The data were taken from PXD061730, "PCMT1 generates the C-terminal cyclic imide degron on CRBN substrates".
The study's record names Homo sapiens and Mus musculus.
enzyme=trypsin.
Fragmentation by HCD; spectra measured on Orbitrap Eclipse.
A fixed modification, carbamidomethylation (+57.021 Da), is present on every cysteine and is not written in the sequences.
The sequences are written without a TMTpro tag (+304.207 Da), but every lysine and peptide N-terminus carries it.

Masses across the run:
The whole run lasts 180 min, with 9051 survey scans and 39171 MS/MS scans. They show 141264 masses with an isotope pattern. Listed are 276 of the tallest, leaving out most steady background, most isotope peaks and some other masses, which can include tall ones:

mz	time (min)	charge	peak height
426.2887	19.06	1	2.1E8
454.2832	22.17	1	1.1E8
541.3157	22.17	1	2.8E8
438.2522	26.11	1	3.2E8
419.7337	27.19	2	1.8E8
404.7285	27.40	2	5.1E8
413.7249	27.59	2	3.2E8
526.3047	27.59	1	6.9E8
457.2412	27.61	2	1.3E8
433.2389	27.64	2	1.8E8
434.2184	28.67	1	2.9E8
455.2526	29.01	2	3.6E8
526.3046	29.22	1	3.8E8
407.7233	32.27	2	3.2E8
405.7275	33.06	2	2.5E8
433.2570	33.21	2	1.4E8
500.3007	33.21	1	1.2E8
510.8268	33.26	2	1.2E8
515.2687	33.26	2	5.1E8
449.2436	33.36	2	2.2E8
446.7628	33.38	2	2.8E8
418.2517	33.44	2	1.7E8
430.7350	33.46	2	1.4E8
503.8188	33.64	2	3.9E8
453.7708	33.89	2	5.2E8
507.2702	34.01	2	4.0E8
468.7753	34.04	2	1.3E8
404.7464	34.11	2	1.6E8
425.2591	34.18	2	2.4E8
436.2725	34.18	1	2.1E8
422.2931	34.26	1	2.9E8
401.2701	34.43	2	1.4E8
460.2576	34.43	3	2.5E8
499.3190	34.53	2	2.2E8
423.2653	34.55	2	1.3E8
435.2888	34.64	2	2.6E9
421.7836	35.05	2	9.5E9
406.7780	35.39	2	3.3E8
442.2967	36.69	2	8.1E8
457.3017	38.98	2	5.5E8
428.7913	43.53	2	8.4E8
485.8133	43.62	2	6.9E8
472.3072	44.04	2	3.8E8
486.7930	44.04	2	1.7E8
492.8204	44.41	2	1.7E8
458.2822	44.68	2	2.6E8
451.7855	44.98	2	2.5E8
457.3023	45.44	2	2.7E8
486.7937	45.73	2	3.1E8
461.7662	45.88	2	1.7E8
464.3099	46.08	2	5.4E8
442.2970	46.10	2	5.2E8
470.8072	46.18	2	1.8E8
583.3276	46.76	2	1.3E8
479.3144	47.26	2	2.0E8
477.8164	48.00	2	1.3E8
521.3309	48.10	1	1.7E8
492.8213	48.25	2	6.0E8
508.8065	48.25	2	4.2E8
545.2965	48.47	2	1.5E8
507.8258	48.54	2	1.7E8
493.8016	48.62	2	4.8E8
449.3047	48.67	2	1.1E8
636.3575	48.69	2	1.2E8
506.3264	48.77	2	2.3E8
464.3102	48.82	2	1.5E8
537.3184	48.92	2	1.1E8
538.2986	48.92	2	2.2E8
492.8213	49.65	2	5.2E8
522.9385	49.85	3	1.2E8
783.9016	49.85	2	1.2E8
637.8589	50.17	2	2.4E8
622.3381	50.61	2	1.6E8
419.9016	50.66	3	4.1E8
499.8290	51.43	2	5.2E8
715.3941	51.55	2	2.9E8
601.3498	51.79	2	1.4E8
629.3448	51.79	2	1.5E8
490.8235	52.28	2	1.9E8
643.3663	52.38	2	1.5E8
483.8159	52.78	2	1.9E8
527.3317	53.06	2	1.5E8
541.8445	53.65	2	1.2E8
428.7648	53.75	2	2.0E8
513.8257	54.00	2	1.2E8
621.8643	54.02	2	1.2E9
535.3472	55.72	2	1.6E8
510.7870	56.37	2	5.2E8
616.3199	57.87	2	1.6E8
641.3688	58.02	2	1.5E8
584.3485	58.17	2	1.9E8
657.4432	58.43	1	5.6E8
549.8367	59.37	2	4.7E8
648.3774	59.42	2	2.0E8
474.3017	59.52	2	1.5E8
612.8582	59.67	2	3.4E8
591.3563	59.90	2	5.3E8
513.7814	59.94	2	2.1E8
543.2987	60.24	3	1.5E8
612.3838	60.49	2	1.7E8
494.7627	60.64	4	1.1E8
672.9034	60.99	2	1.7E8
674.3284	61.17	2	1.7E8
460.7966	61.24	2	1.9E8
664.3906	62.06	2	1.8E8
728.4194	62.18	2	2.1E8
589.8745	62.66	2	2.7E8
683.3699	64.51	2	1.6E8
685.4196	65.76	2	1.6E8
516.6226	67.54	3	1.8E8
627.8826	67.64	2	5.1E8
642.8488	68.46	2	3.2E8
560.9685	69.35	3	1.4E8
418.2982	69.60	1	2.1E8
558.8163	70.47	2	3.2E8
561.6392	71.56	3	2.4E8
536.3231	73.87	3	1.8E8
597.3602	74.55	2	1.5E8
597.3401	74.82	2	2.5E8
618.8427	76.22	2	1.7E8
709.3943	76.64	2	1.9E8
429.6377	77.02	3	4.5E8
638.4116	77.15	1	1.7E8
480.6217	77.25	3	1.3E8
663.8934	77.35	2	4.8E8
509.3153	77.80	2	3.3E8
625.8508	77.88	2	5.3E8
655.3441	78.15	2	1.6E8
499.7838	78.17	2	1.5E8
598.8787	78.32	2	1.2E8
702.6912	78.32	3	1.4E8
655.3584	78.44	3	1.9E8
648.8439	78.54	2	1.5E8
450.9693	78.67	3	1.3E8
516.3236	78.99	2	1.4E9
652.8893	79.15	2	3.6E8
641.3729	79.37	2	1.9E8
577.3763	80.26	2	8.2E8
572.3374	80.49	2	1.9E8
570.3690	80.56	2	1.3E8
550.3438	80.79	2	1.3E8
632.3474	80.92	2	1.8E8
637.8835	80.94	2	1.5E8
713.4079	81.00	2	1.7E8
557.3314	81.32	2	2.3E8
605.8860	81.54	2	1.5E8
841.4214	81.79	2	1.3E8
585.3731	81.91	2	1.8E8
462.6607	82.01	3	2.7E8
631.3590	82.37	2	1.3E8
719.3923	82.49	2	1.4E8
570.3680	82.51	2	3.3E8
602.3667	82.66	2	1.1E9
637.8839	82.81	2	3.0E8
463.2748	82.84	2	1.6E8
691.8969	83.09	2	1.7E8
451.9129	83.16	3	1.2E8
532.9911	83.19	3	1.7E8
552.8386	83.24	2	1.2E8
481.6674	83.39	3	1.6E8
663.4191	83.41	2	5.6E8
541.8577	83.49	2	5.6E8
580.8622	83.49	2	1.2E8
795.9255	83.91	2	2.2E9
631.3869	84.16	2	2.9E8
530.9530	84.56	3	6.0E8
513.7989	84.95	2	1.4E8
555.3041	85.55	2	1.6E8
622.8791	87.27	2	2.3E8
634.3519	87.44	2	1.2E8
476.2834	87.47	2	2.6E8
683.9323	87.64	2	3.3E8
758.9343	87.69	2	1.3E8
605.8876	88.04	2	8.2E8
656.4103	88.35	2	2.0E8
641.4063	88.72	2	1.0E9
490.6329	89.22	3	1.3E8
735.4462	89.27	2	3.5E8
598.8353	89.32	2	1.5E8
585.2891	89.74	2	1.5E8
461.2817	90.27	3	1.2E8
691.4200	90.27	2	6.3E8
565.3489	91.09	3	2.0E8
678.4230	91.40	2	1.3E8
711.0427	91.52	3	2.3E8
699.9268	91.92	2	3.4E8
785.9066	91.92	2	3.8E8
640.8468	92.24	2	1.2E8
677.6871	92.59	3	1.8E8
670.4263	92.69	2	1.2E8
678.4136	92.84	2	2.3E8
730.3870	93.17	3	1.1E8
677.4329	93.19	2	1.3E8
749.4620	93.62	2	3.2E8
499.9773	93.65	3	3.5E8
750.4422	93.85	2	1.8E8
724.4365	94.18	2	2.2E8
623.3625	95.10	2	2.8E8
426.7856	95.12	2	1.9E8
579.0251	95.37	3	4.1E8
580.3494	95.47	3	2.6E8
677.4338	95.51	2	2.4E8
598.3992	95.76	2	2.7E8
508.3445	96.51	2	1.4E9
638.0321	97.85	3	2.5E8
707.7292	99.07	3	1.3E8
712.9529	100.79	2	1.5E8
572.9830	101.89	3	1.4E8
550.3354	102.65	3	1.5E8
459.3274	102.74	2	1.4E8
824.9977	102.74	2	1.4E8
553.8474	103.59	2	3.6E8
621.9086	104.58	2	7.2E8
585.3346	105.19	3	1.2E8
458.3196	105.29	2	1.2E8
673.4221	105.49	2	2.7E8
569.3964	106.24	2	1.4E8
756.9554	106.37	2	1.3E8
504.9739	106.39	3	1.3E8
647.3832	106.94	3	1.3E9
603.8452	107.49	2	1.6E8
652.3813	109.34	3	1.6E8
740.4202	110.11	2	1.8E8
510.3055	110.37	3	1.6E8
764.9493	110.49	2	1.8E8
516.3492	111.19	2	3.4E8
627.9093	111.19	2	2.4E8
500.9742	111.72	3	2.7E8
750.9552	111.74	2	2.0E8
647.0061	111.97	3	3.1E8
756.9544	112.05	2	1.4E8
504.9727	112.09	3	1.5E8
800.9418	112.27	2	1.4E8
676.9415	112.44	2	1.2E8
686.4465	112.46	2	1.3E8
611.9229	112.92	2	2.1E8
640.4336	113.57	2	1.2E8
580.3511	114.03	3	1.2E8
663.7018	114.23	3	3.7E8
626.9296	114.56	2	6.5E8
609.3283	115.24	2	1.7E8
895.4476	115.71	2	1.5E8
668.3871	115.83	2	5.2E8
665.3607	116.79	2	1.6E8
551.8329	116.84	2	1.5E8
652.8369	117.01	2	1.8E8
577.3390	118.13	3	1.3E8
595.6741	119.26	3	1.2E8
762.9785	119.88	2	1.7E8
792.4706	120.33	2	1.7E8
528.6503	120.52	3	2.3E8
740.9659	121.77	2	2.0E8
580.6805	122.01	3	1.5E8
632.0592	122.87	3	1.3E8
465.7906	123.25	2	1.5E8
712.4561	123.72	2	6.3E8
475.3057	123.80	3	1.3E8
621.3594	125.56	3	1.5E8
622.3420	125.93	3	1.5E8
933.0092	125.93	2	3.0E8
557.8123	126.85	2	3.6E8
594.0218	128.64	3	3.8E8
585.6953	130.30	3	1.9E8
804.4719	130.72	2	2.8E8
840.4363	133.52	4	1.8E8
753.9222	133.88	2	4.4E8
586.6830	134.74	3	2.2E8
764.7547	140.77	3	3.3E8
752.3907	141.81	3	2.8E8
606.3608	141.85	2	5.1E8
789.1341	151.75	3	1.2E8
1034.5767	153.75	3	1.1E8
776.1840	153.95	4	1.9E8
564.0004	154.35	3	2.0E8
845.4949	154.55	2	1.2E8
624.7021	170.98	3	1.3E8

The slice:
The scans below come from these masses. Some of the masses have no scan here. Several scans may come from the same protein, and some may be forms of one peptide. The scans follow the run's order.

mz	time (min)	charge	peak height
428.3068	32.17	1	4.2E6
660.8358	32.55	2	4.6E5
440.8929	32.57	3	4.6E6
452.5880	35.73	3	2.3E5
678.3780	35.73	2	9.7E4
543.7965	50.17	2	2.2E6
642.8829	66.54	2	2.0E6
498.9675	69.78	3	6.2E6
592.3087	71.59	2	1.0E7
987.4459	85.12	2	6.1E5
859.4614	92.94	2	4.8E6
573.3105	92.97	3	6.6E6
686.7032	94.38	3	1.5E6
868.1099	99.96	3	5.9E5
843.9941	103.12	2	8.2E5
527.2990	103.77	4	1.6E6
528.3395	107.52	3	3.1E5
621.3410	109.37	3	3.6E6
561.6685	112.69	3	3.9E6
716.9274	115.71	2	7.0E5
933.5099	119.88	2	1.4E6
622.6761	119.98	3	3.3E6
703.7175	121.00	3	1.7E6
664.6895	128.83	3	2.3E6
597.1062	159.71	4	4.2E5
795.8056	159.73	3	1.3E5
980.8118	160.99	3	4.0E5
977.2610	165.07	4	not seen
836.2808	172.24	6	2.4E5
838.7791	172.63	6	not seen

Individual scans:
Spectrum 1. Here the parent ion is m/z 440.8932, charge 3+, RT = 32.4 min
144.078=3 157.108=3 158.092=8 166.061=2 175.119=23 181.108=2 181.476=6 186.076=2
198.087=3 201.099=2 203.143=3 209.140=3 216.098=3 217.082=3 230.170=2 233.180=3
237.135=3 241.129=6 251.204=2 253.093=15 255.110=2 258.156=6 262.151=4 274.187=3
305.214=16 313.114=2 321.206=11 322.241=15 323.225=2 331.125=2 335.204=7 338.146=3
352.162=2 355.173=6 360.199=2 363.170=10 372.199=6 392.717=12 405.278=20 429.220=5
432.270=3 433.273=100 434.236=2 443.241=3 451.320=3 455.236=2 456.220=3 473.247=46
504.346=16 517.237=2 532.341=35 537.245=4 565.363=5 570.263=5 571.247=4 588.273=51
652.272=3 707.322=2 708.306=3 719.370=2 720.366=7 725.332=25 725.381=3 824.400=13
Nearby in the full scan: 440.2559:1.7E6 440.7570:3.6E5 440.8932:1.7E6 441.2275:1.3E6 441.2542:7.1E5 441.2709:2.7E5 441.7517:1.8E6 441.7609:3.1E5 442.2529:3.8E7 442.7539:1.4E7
Identified fragments: y1-H2O+ (157.108), y1-NH3+ (158.092), y1+ (175.119), int. TN-H2O (198.087), int. VH-CO (209.140), int. TN (216.098), int. DT (217.082), int. VH (237.135), int. HD (253.093), y2-CH4SO+ (258.156), intact tag (305.214), int. DTN-H2O (313.114), int. DTN (331.125), b3++ (335.204), int. VHD (352.162), y3-CH4SO+ (372.199), b4++ (392.717), a1+ (405.278), b1+ (433.273), b5-H2O++ (434.236), b5++ (443.241), y4-CH4SO+ (473.247), a2+ (504.346), b2+ (532.341), y4+ (537.245), y5-CH4SO+ (588.273), y5+ (652.272), y6-CH4SO+ (725.332), y7-CH4SO+ (824.400)
Possible identities:
#1 QVHDTNM[+15.9949]R (prob. 0.99)
Protein: Synaptic vesicle glycoprotein 2B (Sv2b, Q8BG39) (or a close relative)

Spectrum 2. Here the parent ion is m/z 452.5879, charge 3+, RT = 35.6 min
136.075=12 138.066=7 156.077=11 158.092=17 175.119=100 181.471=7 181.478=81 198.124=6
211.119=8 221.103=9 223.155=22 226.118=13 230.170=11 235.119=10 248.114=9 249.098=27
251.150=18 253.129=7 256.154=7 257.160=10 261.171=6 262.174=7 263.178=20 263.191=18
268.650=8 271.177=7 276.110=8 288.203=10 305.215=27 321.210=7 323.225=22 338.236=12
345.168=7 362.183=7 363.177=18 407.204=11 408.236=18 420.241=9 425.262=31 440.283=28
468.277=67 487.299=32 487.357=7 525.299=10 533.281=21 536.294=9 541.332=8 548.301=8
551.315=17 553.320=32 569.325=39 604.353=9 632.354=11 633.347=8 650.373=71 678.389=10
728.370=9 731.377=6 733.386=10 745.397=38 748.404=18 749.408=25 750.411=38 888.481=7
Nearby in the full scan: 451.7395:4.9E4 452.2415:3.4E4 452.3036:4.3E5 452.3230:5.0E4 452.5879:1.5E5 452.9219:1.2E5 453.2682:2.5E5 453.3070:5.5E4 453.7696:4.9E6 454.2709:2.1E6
Identified fragments: immonium Y (136.075), y1-NH3+ (158.092), y1+ (175.119), int. PQ-CO (198.124), int. HI-CO (223.155), int. PQ (226.118), int. HP (235.119), int. HI (251.150), y4-NH3++ (268.650), y2-NH3+ (271.177), y2+ (288.203), intact tag (305.215), int. HPQ (363.177), y3-NH3+ (408.236), y3+ (425.262), a1+ (440.283), b1+ (468.277), y4-NH3+ (536.294), a2+ (541.332), b2-H2O+ (551.315), y4+ (553.320), b2+ (569.325), y5-NH3+ (633.347), y5+ (650.373), a3+ (678.389), y7+ (888.481)
Possible identities:
#1 YTHPQHIR (prob. 0.99)
Protein: Malonyl-CoA-acyl carrier protein transacylase, mitochondrial (Mcat, Q8R3F5)

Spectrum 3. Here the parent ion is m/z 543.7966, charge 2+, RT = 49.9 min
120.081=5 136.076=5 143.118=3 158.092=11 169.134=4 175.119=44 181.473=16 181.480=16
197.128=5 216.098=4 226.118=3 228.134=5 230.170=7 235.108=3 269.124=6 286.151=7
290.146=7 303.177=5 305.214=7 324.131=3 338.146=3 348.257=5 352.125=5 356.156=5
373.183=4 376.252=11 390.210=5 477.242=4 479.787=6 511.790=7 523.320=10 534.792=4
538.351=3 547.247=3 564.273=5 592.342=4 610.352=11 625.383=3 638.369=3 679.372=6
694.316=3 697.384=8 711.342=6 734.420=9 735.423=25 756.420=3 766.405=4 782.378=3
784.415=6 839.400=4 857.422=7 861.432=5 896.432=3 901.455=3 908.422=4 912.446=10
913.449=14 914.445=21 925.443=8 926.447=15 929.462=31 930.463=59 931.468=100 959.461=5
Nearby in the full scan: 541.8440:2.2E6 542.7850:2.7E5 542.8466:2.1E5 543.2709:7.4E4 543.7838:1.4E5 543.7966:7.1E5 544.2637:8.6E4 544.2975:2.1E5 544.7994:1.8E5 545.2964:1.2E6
Identified fragments: immonium F (120.081), y1-NH3+ (158.092), y1+ (175.119), y2-NH3+ (286.151), y2+ (303.177), intact tag (305.214), a1+ (348.257), y3-NH3+ (373.183), b1+ (376.252), y3+ (390.210), y4+ (477.242), b2+ (523.320), prec-H2O++ (534.792), y5-NH3+ (547.247), y5+ (564.273), b3-H2O+ (592.342), b3+ (610.352), b4-H2O+ (679.372), y6-NH3+ (694.316), b4+ (697.384), y6+ (711.342), a5+ (756.420), b5-H2O+ (766.405), b5+ (784.415)
Possible identities:
#1 AFSSSQR (prob. 0.99)
Protein: Roundabout homolog 2 (Robo2, Q7TPD3)

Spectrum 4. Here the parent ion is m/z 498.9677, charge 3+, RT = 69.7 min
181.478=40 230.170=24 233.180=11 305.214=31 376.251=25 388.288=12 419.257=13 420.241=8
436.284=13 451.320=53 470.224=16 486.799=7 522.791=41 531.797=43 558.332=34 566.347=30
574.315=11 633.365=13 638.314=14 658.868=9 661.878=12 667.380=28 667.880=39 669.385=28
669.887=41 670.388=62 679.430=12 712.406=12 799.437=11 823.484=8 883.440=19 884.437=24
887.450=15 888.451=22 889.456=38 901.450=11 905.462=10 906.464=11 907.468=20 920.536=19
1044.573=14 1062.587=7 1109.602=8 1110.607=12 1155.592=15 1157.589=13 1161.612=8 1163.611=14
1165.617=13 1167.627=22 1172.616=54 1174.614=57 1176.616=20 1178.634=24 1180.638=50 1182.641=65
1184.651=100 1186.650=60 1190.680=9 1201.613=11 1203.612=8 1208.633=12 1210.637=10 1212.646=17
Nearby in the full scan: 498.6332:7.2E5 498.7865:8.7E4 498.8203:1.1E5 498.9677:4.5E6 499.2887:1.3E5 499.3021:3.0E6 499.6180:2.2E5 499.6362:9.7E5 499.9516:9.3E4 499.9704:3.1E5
Identified fragments: intact tag (305.214), b1+ (419.257), y1+ (451.320), b7++ (522.791), b2-NH3+ (558.332), y2+ (566.347), y3+ (679.430), b4-NH3+ (712.406), b5-NH3+ (799.437), y5+ (823.484), y6+ (920.536), b7+ (1044.573)
Possible identities:
#1 NRPGSLDK (prob. 0.99)
Protein: Sickle tail protein (Skt, A2AQ25)

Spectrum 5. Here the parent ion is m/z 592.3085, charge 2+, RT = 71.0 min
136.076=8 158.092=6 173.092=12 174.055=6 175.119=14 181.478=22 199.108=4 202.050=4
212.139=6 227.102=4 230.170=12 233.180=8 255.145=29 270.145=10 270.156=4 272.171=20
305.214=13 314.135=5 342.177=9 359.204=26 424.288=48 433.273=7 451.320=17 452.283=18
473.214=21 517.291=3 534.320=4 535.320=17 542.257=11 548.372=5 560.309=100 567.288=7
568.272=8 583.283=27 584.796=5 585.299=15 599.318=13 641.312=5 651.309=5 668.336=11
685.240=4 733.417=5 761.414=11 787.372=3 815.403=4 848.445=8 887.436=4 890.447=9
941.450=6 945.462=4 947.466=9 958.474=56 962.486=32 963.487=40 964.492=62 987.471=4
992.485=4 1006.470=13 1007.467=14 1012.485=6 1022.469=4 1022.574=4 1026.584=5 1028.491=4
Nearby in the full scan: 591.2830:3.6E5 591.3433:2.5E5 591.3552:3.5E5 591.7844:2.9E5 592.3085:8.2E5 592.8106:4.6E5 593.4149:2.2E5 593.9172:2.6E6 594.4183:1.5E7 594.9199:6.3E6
Identified fragments: y1-NH3+ (158.092), y1+ (175.119), y2-NH3+ (255.145), y2+ (272.171), intact tag (305.214), int. PES (314.135), y3-NH3+ (342.177), y3+ (359.204), a1+ (424.288), b1+ (452.283), b2-CH4SO+ (535.320), prec-CH4SO++ (560.309), y5-H2O+ (567.288), y5-NH3+ (568.272), y5+ (585.299), b2+ (599.318), y6-CH4SO+ (668.336), b4-CH4SO+ (761.414), b5-CH4SO+ (848.445)
Possible identities:
#1 FM[+15.9949]PESPR (prob. 0.99)
Protein: Synaptic vesicle glycoprotein 2B (Sv2b, Q8BG39) (or a close relative)

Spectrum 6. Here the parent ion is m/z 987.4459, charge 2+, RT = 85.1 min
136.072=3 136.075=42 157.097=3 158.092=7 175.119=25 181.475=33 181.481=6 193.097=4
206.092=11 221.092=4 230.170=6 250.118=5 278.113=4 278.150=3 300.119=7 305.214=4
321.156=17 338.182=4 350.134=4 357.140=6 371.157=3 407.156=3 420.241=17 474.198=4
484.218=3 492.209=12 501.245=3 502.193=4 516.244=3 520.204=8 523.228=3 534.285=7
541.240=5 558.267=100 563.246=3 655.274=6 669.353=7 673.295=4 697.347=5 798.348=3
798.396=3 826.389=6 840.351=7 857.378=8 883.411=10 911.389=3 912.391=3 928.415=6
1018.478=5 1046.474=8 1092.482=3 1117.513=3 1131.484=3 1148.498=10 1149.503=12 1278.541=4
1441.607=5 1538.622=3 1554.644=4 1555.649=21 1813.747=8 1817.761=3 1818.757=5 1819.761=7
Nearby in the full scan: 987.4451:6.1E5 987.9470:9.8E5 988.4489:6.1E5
Identified fragments: immonium Y (136.075), y1-NH3+ (158.092), y1+ (175.119), int. GY-CO (193.097), int. GY (221.092), int. NY-CO (250.118), int. NY (278.113), int. PSD (300.119), intact tag (305.214), y2-NH3+ (321.156), y2+ (338.182), int. YEG (350.134), int. PSDG (357.140), int. APSD (371.157), int. NYE (407.156), b1+ (420.241), y3-NH3+ (484.218), y3+ (501.245), int. PSDGY (520.204), b2+ (534.285), y4-NH3+ (541.240), y4+ (558.267), a3+ (669.353), y5+ (673.295), b3+ (697.347), a4+ (798.396), b4+ (826.389), y7-NH3+ (840.351), y7+ (857.378), b5+ (883.411), y8-NH3+ (911.389), y8+ (928.415), a6+ (1018.478), b6+ (1046.474), b7+ (1117.513), y10+ (1148.498), y10+ M+1 (1149.503), y13+ (1554.644)
Possible identities:
#1 DNYEGYAPSDGYYR (prob. 0.99)
Protein: Synaptic vesicle glycoprotein 2B (Sv2b, Q8BG39)

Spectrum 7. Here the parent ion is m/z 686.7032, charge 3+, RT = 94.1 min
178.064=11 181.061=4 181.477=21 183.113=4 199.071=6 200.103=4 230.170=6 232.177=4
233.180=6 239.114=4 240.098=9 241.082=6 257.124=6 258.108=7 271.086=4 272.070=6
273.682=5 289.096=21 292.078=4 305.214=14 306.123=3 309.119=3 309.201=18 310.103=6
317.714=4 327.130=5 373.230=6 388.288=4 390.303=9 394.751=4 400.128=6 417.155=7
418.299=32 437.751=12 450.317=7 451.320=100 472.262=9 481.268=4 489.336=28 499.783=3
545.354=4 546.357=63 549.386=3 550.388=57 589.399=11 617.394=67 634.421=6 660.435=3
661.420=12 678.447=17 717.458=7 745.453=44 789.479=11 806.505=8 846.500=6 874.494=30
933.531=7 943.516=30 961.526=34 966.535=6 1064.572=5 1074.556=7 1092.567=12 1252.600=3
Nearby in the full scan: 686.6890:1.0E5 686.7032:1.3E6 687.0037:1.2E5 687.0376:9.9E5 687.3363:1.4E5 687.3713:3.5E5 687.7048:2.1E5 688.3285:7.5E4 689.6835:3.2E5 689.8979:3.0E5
Identified fragments: int. AQ (200.103), int. QE-H2O (240.098), int. QQ (257.124), int. QE (258.108), int. CQ (289.096), int. MC (292.078), intact tag (305.214), a1+ (390.303), int. CQQ (417.155), b1+ (418.299), y1+ (451.320), b2+ (489.336), b3+ (546.357), y2+ (550.388), a4+ (589.399), b4+ (617.394), y3-H2O+ (660.435), y3-NH3+ (661.420), y3+ (678.447), a5+ (717.458), b5+ (745.453), y4-NH3+ (789.479), y4+ (806.505), a6+ (846.500), b6+ (874.494), a7+ (933.531), b7-H2O+ (943.516), b7+ (961.526), y5+ (966.535), a8+ (1064.572), b8-H2O+ (1074.556), b8+ (1092.567), b9+ (1252.600)
Possible identities:
#1 LAGAQESMCQQVK (prob. 0.99)
Protein: Huntingtin-interacting protein 1 (Hip1, Q8VD75)

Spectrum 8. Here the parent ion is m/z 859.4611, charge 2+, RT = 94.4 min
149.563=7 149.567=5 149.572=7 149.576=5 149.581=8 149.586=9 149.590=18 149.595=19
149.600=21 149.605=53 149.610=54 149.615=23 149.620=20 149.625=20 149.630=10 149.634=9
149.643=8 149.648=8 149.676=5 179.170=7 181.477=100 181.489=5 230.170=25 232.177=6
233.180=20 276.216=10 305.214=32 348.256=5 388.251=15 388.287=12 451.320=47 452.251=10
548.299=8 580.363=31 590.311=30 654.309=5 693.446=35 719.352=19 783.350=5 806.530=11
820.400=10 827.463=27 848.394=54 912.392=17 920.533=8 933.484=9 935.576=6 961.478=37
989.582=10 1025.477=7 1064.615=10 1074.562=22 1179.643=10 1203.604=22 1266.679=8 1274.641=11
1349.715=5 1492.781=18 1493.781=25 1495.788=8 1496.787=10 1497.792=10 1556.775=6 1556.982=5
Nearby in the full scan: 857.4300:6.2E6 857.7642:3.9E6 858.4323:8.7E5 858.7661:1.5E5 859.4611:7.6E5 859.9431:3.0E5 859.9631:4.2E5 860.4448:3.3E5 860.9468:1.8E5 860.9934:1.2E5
Identified fragments: intact tag (305.214), y1+ (451.320), b1+ (452.251), y2+ (580.363), b3-CH4SO+ (590.311), b3+ (654.309), y3+ (693.446), b4-CH4SO+ (719.352), b4+ (783.350), y4+ (806.530), prec-CH4SO++ (827.463), b5-CH4SO+ (848.394), b5+ (912.392), y5+ (935.576), b6-CH4SO+ (961.478), b6+ (1025.477), y6+ (1064.615), b7-CH4SO+ (1074.562), y7+ (1179.643), b8-CH4SO+ (1203.604), y8+ (1266.679)
Possible identities:
#1 M[+15.9949]SDEEILEK (prob. 0.99)
Protein: Serine/threonine-protein kinase PAK 1 (Pak1, O88643)

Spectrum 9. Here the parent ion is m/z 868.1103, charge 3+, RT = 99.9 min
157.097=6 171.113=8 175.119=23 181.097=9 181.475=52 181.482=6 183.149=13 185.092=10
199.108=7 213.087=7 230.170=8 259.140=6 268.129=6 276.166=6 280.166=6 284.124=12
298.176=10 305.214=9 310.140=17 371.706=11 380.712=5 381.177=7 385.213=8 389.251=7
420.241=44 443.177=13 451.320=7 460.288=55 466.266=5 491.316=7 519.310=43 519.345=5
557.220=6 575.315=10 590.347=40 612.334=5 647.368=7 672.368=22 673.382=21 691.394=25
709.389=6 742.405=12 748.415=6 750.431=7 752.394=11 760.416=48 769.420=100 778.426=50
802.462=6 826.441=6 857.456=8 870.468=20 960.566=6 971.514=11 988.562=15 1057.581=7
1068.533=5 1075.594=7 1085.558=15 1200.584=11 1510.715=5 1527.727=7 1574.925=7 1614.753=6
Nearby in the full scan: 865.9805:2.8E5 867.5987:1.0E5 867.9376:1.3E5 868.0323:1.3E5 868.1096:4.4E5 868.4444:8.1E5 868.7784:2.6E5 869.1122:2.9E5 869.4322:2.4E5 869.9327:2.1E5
Identified fragments: int. SP-CO (157.097), int. VA (171.113), y1+ (175.119), int. PT-H2O (181.097), int. SP (185.092), int. PT (199.108), int. PD (213.087), y2-NH3+ (259.140), y2+ (276.166), int. SPI-H2O (280.166), int. PDA (284.124), int. SPI (298.176), intact tag (305.214), int. PPD (310.140), int. PPDA (381.177), y7++ (385.213), y3+ (389.251), b1+ (420.241), int. PTEN[+0.9840] (443.177), y4+ (460.288), a2+ (491.316), b2+ (519.310), int. PTEN[+0.9840]N (557.220), y5+ (575.315), b3+ (590.347), y6+ (672.368), b4-H2O+ (673.382), b4+ (691.394), a5+ (750.431), y7-NH3+ (752.394), b5-H2O+ (760.416), y7+ (769.420), b5+ (778.426), y8+ (870.468), a7+ (960.566), y9+ (971.514), b7+ (988.562), b8-H2O+ (1057.581), y10-NH3+ (1068.533), b8+ (1075.594), y10+ (1085.558), y11+ (1200.584), y14-NH3+ (1510.715), y14+ (1527.727), y15+ (1614.753)
Possible identities:
#1 DVATSPISPTEN[+0.9840]NTTPPDALTR (prob. 0.98)
Protein: Serine/threonine-protein kinase PAK 1 (Pak1, O88643)

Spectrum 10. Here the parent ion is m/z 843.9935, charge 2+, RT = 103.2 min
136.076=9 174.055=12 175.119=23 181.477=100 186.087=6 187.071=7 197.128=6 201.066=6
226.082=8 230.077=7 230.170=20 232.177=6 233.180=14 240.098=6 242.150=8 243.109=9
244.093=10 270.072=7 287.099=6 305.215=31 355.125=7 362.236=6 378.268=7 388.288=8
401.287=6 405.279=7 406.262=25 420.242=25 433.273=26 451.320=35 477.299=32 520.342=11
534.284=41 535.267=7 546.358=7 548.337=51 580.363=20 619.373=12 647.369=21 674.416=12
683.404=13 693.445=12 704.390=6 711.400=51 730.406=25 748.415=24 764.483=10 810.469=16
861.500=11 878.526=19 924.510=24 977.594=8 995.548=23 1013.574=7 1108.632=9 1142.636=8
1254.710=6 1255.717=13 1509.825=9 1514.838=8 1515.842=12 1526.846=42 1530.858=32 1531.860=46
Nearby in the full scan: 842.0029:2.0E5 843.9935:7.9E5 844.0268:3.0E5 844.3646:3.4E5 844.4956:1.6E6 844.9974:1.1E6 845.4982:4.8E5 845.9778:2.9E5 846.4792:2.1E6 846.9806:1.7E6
Identified fragments: y1+ (175.119), intact tag (305.215), y3+ (401.287), a1+ (405.279), b1+ (433.273), b2+ (546.358), b3+ (674.416), y8+ (1013.574), y10+ (1254.710)
Possible identities:
#1 QLQLQNQEILR (prob. 0.85)
#2 QLQLQNQELLR (prob. 0.05)
Protein: Sickle tail protein (Skt, A2AQ25) (or a close relative)

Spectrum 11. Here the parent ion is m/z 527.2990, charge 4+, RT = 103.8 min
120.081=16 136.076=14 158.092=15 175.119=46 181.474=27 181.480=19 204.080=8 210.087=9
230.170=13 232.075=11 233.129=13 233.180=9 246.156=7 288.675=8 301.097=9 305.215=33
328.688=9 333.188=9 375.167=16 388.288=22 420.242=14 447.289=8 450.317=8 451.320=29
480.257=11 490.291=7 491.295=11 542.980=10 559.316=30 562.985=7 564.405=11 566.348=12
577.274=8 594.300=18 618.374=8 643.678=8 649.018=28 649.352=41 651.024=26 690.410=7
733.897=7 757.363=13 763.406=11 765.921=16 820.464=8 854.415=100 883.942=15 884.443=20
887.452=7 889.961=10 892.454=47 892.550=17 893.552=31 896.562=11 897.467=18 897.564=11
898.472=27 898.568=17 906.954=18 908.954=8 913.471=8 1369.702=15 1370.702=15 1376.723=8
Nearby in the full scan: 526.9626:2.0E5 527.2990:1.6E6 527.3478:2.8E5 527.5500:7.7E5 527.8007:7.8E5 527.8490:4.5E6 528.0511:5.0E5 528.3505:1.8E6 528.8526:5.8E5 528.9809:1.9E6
Identified fragments: immonium F (120.081), immonium Y (136.076), y1-NH3+ (158.092), y1+ (175.119), y2+ (246.156), b2++ (288.675), intact tag (305.215), b3-NH3++ (328.688), y3+ (333.188), int. PYN (375.167), b1+ (420.242), y4+ (480.257), b8+++ (542.980), b2-NH3+ (559.316), y11+++ (562.985), y5-NH3+ (577.274), y5+ (594.300), b5-NH3++ (618.374), y6+ (757.363), y10++ (765.921), b4+ (820.464), y7+ (854.415)
Possible identities:
#1 DRPFKPYNFSAR (prob. 0.99)
Protein: Phenylalanine--tRNA ligase alpha subunit (Farsa, Q8C0C7)

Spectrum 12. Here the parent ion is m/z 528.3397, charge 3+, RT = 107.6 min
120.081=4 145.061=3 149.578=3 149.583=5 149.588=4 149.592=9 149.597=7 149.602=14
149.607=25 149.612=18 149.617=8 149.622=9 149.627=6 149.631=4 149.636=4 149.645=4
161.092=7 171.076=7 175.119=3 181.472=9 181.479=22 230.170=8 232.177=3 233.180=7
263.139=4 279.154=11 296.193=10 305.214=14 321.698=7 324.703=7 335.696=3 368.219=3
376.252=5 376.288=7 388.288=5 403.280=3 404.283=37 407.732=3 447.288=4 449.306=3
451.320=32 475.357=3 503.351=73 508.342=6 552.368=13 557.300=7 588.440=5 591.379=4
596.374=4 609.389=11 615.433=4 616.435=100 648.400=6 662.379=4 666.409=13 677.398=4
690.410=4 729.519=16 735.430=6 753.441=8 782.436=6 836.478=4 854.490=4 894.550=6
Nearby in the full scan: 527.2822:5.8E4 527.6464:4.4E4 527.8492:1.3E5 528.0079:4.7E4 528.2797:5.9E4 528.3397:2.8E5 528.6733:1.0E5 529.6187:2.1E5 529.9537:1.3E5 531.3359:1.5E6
Identified fragments: int. SG (145.061), y3-H2O++ (296.193), intact tag (305.214), y4-H2O++ (324.703), y5-H2O++ (368.219), a1+ (376.288), b1+ (404.283), y1+ (451.320), a2+ (475.357), b2+ (503.351), y2+ (552.368), a3+ (588.440), y3-H2O+ (591.379), y3+ (609.389), b3+ (616.435), y4-H2O+ (648.400), y4+ (666.409), b4+ (729.519), y5-H2O+ (735.430), y5+ (753.441), y6-H2O+ (836.478), y6+ (854.490)
Possible identities:
#1 VVLITSGGTK (prob. 0.99)
Protein: Phosphopantothenate--cysteine ligase (Ppcs, Q8VDG5)

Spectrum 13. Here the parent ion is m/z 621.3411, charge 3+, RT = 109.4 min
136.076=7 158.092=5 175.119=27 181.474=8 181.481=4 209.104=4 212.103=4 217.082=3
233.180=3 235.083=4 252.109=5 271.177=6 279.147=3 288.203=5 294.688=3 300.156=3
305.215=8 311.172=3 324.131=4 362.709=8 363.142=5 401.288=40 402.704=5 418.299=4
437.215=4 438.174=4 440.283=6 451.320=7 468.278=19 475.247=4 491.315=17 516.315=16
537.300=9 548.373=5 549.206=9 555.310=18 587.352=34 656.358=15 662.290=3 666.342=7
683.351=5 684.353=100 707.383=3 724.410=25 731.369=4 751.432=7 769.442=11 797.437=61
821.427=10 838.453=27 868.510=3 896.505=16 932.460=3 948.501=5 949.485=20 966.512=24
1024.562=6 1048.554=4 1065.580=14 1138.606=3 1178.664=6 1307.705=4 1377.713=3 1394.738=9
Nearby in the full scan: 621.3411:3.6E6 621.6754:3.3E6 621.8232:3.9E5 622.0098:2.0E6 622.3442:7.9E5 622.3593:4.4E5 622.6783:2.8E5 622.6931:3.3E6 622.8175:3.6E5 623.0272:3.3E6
Identified fragments: immonium Y (136.076), y1-NH3+ (158.092), y1+ (175.119), int. HA (209.104), int. SE (217.082), int. NH (252.109), y2-NH3+ (271.177), y2+ (288.203), int. ADL (300.156), intact tag (305.215), int. HAD (324.131), y6++ (362.709), y3+ (401.288), int. HADL (437.215), int. NHAD (438.174), a1+ (440.283), b1+ (468.278), y8-NH3++ (475.247), y4+ (516.315), b2-H2O+ (537.300), b2+ (555.310), y5+ (587.352), a3+ (656.358), b3-H2O+ (666.342), b3+ (684.353), y6-NH3+ (707.383), y6+ (724.410), b10++ (731.369), a4+ (769.442), b4+ (797.437), y7-NH3+ (821.427), y7+ (838.453), a5+ (868.510), b5+ (896.505), y8-H2O+ (948.501), y8-NH3+ (949.485), y8+ (966.512), b6+ (1024.562), y9-NH3+ (1048.554), y9+ (1065.580), b7+ (1138.606), y10+ (1178.664), y11+ (1307.705), y12-NH3+ (1377.713), y12+ (1394.738)
Possible identities:
#1 YSELVQNHADLLR (prob. 0.99)
Protein: Huntingtin-interacting protein 1 (Hip1, Q8VD75)

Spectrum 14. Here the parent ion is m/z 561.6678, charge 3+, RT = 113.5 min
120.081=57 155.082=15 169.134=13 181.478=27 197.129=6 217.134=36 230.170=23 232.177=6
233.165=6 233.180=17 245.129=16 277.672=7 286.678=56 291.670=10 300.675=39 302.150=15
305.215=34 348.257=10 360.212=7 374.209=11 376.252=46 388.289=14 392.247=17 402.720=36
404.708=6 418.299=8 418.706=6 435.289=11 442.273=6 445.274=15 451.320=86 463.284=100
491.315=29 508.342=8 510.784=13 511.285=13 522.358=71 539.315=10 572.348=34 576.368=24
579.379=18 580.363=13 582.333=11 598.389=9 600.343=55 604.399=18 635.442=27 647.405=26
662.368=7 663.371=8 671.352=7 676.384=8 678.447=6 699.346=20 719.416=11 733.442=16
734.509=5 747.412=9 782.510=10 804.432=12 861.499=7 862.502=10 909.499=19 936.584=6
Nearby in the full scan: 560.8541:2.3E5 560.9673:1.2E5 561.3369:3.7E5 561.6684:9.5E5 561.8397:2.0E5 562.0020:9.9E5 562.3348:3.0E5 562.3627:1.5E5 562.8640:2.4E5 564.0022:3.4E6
Identified fragments: immonium F (120.081), int. GP (155.082), int. PF-CO (217.134), int. PF (245.129), b3-H2O++ (291.670), b3++ (300.675), int. FGP (302.150), intact tag (305.215), a1+ (348.257), b4++ (374.209), b1+ (376.252), b5++ (402.720), a2+ (435.289), b2-H2O+ (445.274), y1+ (451.320), b2+ (463.284), y2+ (522.358), a3+ (572.348), b3-H2O+ (582.333), b3+ (600.343), y3+ (635.442), a4+ (719.416), b4+ (747.412), y4+ (782.510), b5+ (804.432), y6+ (936.584)
Possible identities:
#1 ASHFGPFIAK (prob. 0.99)
Protein: Alpha-tocopherol transfer protein-like (Ttpal, Q9D3D0)

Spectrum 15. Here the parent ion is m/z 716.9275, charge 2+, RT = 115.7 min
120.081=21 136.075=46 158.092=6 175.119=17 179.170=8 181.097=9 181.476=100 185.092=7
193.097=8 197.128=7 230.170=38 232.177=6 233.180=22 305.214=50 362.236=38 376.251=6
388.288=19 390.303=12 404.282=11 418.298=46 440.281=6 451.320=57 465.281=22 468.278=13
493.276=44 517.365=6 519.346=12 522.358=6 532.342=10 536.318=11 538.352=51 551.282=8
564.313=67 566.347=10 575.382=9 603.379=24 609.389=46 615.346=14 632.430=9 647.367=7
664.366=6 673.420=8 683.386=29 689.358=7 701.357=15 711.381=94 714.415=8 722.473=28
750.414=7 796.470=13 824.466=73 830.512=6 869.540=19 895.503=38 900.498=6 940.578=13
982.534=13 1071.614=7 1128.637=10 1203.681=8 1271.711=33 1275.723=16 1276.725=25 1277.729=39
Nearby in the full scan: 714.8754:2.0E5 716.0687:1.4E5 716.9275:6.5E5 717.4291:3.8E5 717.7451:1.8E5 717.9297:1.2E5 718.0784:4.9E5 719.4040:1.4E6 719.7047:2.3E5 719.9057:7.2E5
Identified fragments: immonium F (120.081), intact tag (305.214), b1+ (362.236), y1+ (451.320), a2+ (465.281), b2+ (493.276), y7++ (536.318), y2+ (538.352), b3+ (564.313), y3+ (609.389), a4+ (683.386), b4+ (711.381), y4+ (722.473), a5+ (796.470), b5+ (824.466), y5+ (869.540), b6+ (895.503), y6+ (940.578), b7+ (982.534), y7+ (1071.614)
Possible identities:
#1 GMAFLASK (prob. 0.99)
Protein: Mast/stem cell growth factor receptor Kit (Kit, P05532) (or a close relative)

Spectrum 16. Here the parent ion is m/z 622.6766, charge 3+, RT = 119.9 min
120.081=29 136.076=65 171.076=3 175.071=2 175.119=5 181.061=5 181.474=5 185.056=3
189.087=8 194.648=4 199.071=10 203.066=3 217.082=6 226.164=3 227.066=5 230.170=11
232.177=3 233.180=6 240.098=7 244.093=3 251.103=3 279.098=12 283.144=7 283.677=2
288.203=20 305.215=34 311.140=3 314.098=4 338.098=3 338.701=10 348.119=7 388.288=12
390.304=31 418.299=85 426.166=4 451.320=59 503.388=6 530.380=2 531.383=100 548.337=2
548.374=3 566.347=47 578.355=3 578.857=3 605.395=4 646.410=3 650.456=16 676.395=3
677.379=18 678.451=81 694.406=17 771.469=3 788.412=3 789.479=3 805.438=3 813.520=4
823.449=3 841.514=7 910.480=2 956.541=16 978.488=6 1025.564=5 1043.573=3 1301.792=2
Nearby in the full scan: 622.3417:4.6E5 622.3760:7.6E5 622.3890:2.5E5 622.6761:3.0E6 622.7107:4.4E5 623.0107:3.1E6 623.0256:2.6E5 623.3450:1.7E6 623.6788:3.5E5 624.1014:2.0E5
Identified fragments: immonium F (120.081), immonium Y (136.076), int. DS-CO (175.071), int. DS-H2O (185.056), int. SE-CO (189.087), int. SE-H2O (199.071), int. DS (203.066), int. SE (217.082), y1++ (226.164), int. QD (244.093), int. YD-CO (251.103), int. YD (279.098), int. FY-CO (283.144), y2++ (283.677), intact tag (305.215), int. FY (311.140), y3-H2O++ (338.701), a1+ (390.304), b1+ (418.299), int. FYD (426.166), y1+ (451.320), a2+ (503.388), b2+ (531.383), y2-H2O+ (548.337), y2+ (566.347), a3+ (650.456), y3-H2O+ (676.395), y3-NH3+ (677.379), b3+ (678.451), y3+ (694.406), y4-H2O+ (805.438), a4+ (813.520), y4+ (823.449), b4+ (841.514), y5+ (910.480), b5+ (956.541), b6-H2O+ (1025.564), b6+ (1043.573)
Possible identities:
#1 ILFYDSEQDK (prob. 0.99)
Protein: Rho-associated protein kinase 2 (Rock2, P70336)

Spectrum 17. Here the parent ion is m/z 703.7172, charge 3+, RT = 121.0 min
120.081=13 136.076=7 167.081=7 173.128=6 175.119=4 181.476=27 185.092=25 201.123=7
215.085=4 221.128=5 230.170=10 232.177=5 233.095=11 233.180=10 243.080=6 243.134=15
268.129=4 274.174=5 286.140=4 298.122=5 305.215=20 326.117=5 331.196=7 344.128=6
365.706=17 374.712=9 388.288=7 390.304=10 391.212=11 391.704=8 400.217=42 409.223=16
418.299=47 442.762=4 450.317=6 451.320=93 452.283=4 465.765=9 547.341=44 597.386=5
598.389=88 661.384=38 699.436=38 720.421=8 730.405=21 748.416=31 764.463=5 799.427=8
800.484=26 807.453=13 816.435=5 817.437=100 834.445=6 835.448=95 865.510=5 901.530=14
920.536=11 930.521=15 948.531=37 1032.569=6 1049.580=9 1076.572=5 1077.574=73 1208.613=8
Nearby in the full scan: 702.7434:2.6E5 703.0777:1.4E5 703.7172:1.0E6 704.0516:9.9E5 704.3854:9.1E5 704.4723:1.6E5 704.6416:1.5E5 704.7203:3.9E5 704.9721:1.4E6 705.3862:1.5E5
Identified fragments: immonium F (120.081), int. SL-CO (173.128), int. SL (201.123), int. MT-H2O (215.085), int. MT (233.095), int. LE (243.134), intact tag (305.215), a1+ (390.304), b1+ (418.299), y1+ (451.320), b2+ (547.341), y2+ (598.389), b3+ (661.384), y3+ (699.436), a4+ (720.421), b4-H2O+ (730.405), b4+ (748.416), y4+ (800.484), a5+ (807.453), b5-H2O+ (817.437), b5+ (835.448), y5+ (901.530), a6+ (920.536), b6-H2O+ (930.521), b6+ (948.531), y6+ (1032.569), a7+ (1049.580), b7+ (1077.574), b8+ (1208.613)
Possible identities:
#1 LENSSLEMTTTFK (prob. 0.99)
Protein: Thymocyte nuclear protein 1 (Thyn1, Q91YJ3)

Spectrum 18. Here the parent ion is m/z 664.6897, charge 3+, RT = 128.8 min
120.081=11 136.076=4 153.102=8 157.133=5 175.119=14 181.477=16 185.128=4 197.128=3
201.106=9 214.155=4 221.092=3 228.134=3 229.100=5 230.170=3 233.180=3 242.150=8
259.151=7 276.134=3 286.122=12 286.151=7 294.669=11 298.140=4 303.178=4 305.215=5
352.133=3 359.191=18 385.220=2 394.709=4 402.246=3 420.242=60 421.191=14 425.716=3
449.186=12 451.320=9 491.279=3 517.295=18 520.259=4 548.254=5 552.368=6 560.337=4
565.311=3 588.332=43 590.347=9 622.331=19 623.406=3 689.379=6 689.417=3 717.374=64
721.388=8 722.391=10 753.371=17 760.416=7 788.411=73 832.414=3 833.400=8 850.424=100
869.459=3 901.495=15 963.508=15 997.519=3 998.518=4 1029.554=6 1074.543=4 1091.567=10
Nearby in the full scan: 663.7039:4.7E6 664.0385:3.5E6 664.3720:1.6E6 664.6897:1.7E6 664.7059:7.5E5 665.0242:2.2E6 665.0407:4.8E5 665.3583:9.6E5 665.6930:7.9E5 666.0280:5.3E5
Identified fragments: immonium Y (136.076), int. AL-CO (157.133), y1+ (175.119), int. AL (185.128), int. PM-CO (201.106), int. LQ-CO (214.155), int. GY (221.092), int. VQ (228.134), int. PM (229.100), int. LQ (242.150), int. PMG (286.122), y2-NH3+ (286.151), int. PAE (298.140), y2+ (303.178), intact tag (305.215), int. MGY (352.133), y3-NH3+ (385.220), y3+ (402.246), b1+ (420.242), y7++ (425.716), int. PMGY (449.186), b2+ (517.295), int. PMGYV (548.254), a3+ (560.337), y4+ (565.311), b3+ (588.332), y5+ (622.331), a4+ (689.379), b4+ (717.374), y6+ (753.371), a5+ (760.416), b5+ (788.411), y7-NH3+ (833.400), y7+ (850.424), b6+ (901.495), y8+ (963.508), b7+ (1029.554), y9-NH3+ (1074.543), y9+ (1091.567)
Possible identities:
#1 DPAEALQLPMGYVQR (prob. 0.99)
Protein: Phenylalanine--tRNA ligase alpha subunit (Farsa, Q8C0C7)

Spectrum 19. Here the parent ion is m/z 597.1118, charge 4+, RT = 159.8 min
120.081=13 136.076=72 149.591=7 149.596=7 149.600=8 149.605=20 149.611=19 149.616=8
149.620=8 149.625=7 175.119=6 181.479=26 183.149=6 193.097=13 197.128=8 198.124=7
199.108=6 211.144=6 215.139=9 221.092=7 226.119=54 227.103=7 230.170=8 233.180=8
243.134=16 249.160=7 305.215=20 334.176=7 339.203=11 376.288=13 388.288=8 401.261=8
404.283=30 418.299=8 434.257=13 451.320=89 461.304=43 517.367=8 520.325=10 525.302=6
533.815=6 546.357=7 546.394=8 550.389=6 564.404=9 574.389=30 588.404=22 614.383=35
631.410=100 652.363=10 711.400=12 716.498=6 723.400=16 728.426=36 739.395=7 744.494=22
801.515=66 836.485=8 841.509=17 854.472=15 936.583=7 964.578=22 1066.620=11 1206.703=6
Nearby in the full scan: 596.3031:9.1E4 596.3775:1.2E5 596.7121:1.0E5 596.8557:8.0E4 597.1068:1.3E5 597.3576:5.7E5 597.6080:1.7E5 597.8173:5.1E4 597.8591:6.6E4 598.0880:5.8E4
Identified fragments: immonium Y (136.076), int. LP-CO (183.149), int. GY-CO (193.097), int. PQ-CO (198.124), int. LP (211.144), int. LE-CO (215.139), int. GY (221.092), int. PQ (226.119), int. LE (243.134), intact tag (305.215), int. LGY (334.176), int. LPQ (339.203), a1+ (376.288), b1+ (404.283), y1+ (451.320), b2+ (461.304), y6-NH3++ (525.302), y6++ (533.815), a3+ (546.394), b3+ (574.389), y2+ (614.383), b4+ (631.410), y3-NH3+ (711.400), a5+ (716.498), y3+ (728.426), b5+ (744.494), b6+ (801.515), y4+ (841.509), a7+ (936.583), b7+ (964.578), y6+ (1066.620), b9+ (1206.703)
Possible identities:
#1 VGLGLGYLELPQINYK (prob. 0.90)
Protein: Protein flightless-1 homolog (Flii, Q9JJ28)

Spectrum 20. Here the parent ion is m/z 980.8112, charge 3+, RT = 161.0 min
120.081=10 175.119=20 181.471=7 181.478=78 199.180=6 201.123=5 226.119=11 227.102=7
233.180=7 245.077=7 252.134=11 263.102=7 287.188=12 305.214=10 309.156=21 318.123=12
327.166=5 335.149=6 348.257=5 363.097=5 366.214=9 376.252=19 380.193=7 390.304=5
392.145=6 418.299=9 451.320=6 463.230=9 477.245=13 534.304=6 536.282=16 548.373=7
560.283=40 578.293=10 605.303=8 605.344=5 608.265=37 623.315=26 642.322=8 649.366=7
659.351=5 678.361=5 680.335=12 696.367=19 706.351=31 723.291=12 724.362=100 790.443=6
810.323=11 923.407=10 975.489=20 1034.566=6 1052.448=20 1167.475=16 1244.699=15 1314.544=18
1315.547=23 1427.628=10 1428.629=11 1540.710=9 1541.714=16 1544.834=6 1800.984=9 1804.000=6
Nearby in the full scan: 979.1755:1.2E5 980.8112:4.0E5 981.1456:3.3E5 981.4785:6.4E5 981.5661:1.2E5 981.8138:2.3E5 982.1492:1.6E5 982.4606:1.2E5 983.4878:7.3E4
Identified fragments: immonium F (120.081), y1+ (175.119), int. TV (201.123), int. PQ (226.119), int. DE (245.077), int. PPG (252.134), int. FD (263.102), intact tag (305.214), int. PQT-H2O (309.156), y2-NH3+ (318.123), int. PQT (327.166), y2+ (335.149), a1+ (348.257), int. SDC (363.097), b1+ (376.252), int. PGPQ (380.193), int. FDE (392.145), int. PPGPQ (477.245), b2+ (536.282), int. PPGPQT (578.293), b3-H2O+ (605.303), y4+ (608.265), b3+ (623.315), a4+ (696.367), b4-H2O+ (706.351), y5+ (723.291), b4+ (724.362), y6+ (810.323), y7+ (923.407), b7+ (975.489), y8+ (1052.448), y9+ (1167.475), y10+ (1314.544), y10+ M+1 (1315.547), y11+ (1427.628), y11+ M+1 (1428.629), y12+ (1540.710), y12+ M+1 (1541.714)
Possible identities:
#1 ACSTPPGPQTVLIFDELSDCLCR (prob. 0.99)
Protein: Mitochondrial intermediate peptidase (Mipep, A6H611)

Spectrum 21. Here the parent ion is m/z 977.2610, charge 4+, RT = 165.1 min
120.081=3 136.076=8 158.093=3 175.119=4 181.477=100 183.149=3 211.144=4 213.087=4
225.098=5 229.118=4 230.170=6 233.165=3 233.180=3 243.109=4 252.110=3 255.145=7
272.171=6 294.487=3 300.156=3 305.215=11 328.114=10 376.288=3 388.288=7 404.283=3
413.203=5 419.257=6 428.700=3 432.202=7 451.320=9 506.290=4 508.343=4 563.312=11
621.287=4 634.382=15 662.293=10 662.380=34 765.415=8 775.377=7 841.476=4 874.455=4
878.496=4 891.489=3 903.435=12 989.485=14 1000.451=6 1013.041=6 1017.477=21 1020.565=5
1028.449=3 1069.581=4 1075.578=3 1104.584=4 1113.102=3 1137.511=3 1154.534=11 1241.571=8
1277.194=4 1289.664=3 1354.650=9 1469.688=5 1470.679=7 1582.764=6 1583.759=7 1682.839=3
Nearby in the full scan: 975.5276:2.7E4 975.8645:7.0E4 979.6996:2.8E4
Identified fragments: immonium F (120.081), y1-NH3+ (158.093), y1+ (175.119), int. PD (213.087), int. SH (225.098), int. DI (229.118), int. NQ (243.109), int. HN (252.110), y2-NH3+ (255.145), y2+ (272.171), intact tag (305.215), int. PDD (328.114), b1+ (419.257), y3+ (432.202), b2+ (506.290), b3+ (563.312), y10++ (621.287), a4+ (634.382), y5+ (662.293), b4+ (662.380), y6+ (775.377), b10++ (841.476), b6+ (874.455), y7+ (903.435), b7+ (989.485), y8-NH3+ (1000.451), b13++ (1013.041), y8+ (1017.477), int. PDDIFK (1020.565), b14++ (1069.581), b15-NH3++ (1104.584), b15++ (1113.102), y9-NH3+ (1137.511), y9+ (1154.534), y10+ (1241.571), y11+ (1354.650), y12+ (1469.688), y12+ M+1 (1470.679), y13+ (1582.764), y13+ M+1 (1583.759)
Possible identities:
#1 NSGVPDDIFKLDDLSVLDLSHNQLTECPR (prob. 0.99)
Protein: Protein flightless-1 homolog (Flii, Q9JJ28)

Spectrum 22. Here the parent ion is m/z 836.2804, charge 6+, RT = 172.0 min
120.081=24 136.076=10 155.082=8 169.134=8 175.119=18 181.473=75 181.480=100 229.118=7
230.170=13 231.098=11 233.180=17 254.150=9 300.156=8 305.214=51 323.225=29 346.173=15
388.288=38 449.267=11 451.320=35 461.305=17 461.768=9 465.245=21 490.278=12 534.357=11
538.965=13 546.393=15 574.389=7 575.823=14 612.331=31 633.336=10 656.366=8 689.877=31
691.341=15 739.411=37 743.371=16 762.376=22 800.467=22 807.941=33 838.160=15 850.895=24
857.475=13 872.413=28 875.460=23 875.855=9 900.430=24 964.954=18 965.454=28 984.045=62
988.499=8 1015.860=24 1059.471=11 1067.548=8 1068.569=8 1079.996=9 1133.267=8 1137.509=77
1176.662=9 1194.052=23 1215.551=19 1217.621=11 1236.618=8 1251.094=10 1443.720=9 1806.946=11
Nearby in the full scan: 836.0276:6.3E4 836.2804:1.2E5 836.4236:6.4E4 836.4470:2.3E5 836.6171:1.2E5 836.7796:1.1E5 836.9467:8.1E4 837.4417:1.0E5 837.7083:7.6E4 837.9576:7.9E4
Identified fragments: immonium Y (136.076), int. PG (155.082), int. EV (229.118), int. ET (231.098), int. PGV (254.150), intact tag (305.214), b2+ (449.267), y1+ (451.320), y5++ (461.768), int. HVID (465.245), int. PGVVH (490.278), y11+++ (538.965), int. LK (546.393), y7++ (575.823), b3+ (612.331), y8++ (633.336), y15+++ (656.366), y9++ (689.877), y10++ (739.411), b4+ (743.371), y16+++ (800.467), y11++ (807.941), y17+++ (838.160), b12++ (850.895), y12++ (857.475), b5+ (872.413), y18+++ (875.855), b13++ (900.430), b14++ (964.954), b14++ M+1 (965.454), y15++ (984.045), b21+++ (1015.860), b16++ (1079.996), b25+++ (1133.267), b17++ (1137.509), b18++ (1194.052), b8+ (1215.551)
Possible identities:
#1 GSYMEVEDNRSQVETEDLILKPGVVHVIDIDRGEEK via the M+1 peak (prob. 0.99)
Protein: Aquaporin-4 (Aqp4, P55088)

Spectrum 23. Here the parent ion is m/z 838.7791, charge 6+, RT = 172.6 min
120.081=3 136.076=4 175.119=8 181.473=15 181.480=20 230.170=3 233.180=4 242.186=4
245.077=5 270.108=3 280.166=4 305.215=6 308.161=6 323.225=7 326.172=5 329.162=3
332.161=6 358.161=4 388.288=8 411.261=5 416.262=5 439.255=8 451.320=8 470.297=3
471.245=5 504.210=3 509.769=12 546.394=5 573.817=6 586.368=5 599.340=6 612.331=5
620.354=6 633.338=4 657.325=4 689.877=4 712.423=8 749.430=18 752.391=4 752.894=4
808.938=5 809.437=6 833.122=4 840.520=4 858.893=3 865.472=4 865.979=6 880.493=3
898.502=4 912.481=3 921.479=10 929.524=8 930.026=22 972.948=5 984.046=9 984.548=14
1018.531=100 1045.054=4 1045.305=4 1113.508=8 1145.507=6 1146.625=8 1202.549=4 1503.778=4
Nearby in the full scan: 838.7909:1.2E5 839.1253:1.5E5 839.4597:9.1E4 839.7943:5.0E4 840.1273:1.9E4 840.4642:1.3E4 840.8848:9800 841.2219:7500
Identified fragments: immonium Y (136.076), intact tag (305.215), y1+ (451.320), b3+ (612.331), y8++ (633.338), y9++ (689.877), b12++ (858.893), y13-NH3++ (898.502), b14++ (972.948), y15++ (984.046), y15++ M+1 (984.548), b17++ (1145.507)
Possible identities:
#1 GSYM[+15.9949]EVEDNRSQVETEDLILKPGVVHVIDIDRGEEK (prob. 0.60)
#2 something else (prob. 0.40)
Protein: Aquaporin-4 (Aqp4, P55088), if the peptide is right

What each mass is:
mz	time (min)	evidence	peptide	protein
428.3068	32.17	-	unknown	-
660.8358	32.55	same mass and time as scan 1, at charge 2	QVHDTNM[+15.9949]R	Sv2b (or a close relative)
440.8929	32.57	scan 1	QVHDTNM[+15.9949]R	Sv2b (or a close relative)
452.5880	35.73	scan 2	YTHPQHIR	Mcat
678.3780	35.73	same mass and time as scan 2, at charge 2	YTHPQHIR	Mcat
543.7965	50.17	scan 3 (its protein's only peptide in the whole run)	AFSSSQR	Robo2 (rests on one peptide)
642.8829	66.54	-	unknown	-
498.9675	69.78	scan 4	NRPGSLDK	Skt
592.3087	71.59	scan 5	FM[+15.9949]PESPR	Sv2b (or a close relative)
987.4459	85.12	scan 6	DNYEGYAPSDGYYR	Sv2b
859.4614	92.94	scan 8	M[+15.9949]SDEEILEK	Pak1
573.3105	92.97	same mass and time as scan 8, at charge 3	M[+15.9949]SDEEILEK	Pak1
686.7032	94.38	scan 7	LAGAQESMCQQVK	Hip1
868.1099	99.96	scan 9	DVATSPISPTEN[+0.9840]NTTPPDALTR	Pak1
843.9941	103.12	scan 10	QLQLQNQEILR	Skt (or a close relative)
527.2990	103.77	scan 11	DRPFKPYNFSAR	Farsa
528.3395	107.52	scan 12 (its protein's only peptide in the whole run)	VVLITSGGTK	Ppcs (rests on one peptide)
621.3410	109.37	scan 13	YSELVQNHADLLR	Hip1
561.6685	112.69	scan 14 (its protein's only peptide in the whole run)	ASHFGPFIAK	Ttpal (rests on one peptide)
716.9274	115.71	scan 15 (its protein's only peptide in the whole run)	GMAFLASK	Kit (or a close relative) (rests on one peptide)
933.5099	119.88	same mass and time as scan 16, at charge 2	ILFYDSEQDK	Rock2
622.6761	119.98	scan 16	ILFYDSEQDK	Rock2
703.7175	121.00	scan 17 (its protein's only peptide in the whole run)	LENSSLEMTTTFK	Thyn1 (rests on one peptide)
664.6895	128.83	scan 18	DPAEALQLPMGYVQR	Farsa
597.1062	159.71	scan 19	VGLGLGYLELPQINYK	Flii
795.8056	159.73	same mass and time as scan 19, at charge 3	VGLGLGYLELPQINYK	Flii
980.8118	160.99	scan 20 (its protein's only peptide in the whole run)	ACSTPPGPQTVLIFDELSDCLCR	Mipep (rests on one peptide)
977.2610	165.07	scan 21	NSGVPDDIFKLDDLSVLDLSHNQLTECPR	Flii
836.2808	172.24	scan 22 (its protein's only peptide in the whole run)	GSYMEVEDNRSQVETEDLILKPGVVHVIDIDRGEEK via the M+1 peak	Aqp4 (rests on one peptide)
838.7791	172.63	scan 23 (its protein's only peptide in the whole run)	GSYM[+15.9949]EVEDNRSQVETEDLILKPGVVHVIDIDRGEEK (uncertain)	Aqp4, if the peptide is right (rests on one peptide)

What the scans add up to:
- Scans 1, 5 and 6: 3 peptides of Synaptic vesicle glycoprotein 2B (Sv2b, Q8BG39). These scans cover residues 8-21, 296-302 and 319-326 of its 683 residues. 2 of the peptides could also come from a close relative.
- Scans 4 and 10: 2 peptides of Sickle tail protein (Skt, A2AQ25). These scans cover residues 665-675 and 1758-1765 of its 1946 residues. 1 of the peptides could also come from a close relative.
- Scans 7 and 13: 2 peptides of Huntingtin-interacting protein 1 (Hip1, Q8VD75). These scans cover residues 475-487 and 597-609 of its 1029 residues.
- Scans 8 and 9: 2 peptides of Serine/threonine-protein kinase PAK 1 (Pak1, O88643). These scans cover residues 216-237 and 248-256 of its 545 residues.
- Scans 11 and 18: 2 peptides of Phenylalanine--tRNA ligase alpha subunit (Farsa, Q8C0C7). These scans cover residues 204-215 and 281-295 of its 508 residues.
- Scans 19 and 21: 2 peptides of Protein flightless-1 homolog (Flii, Q9JJ28). These scans cover residues 93-121 and 731-746 of its 1271 residues.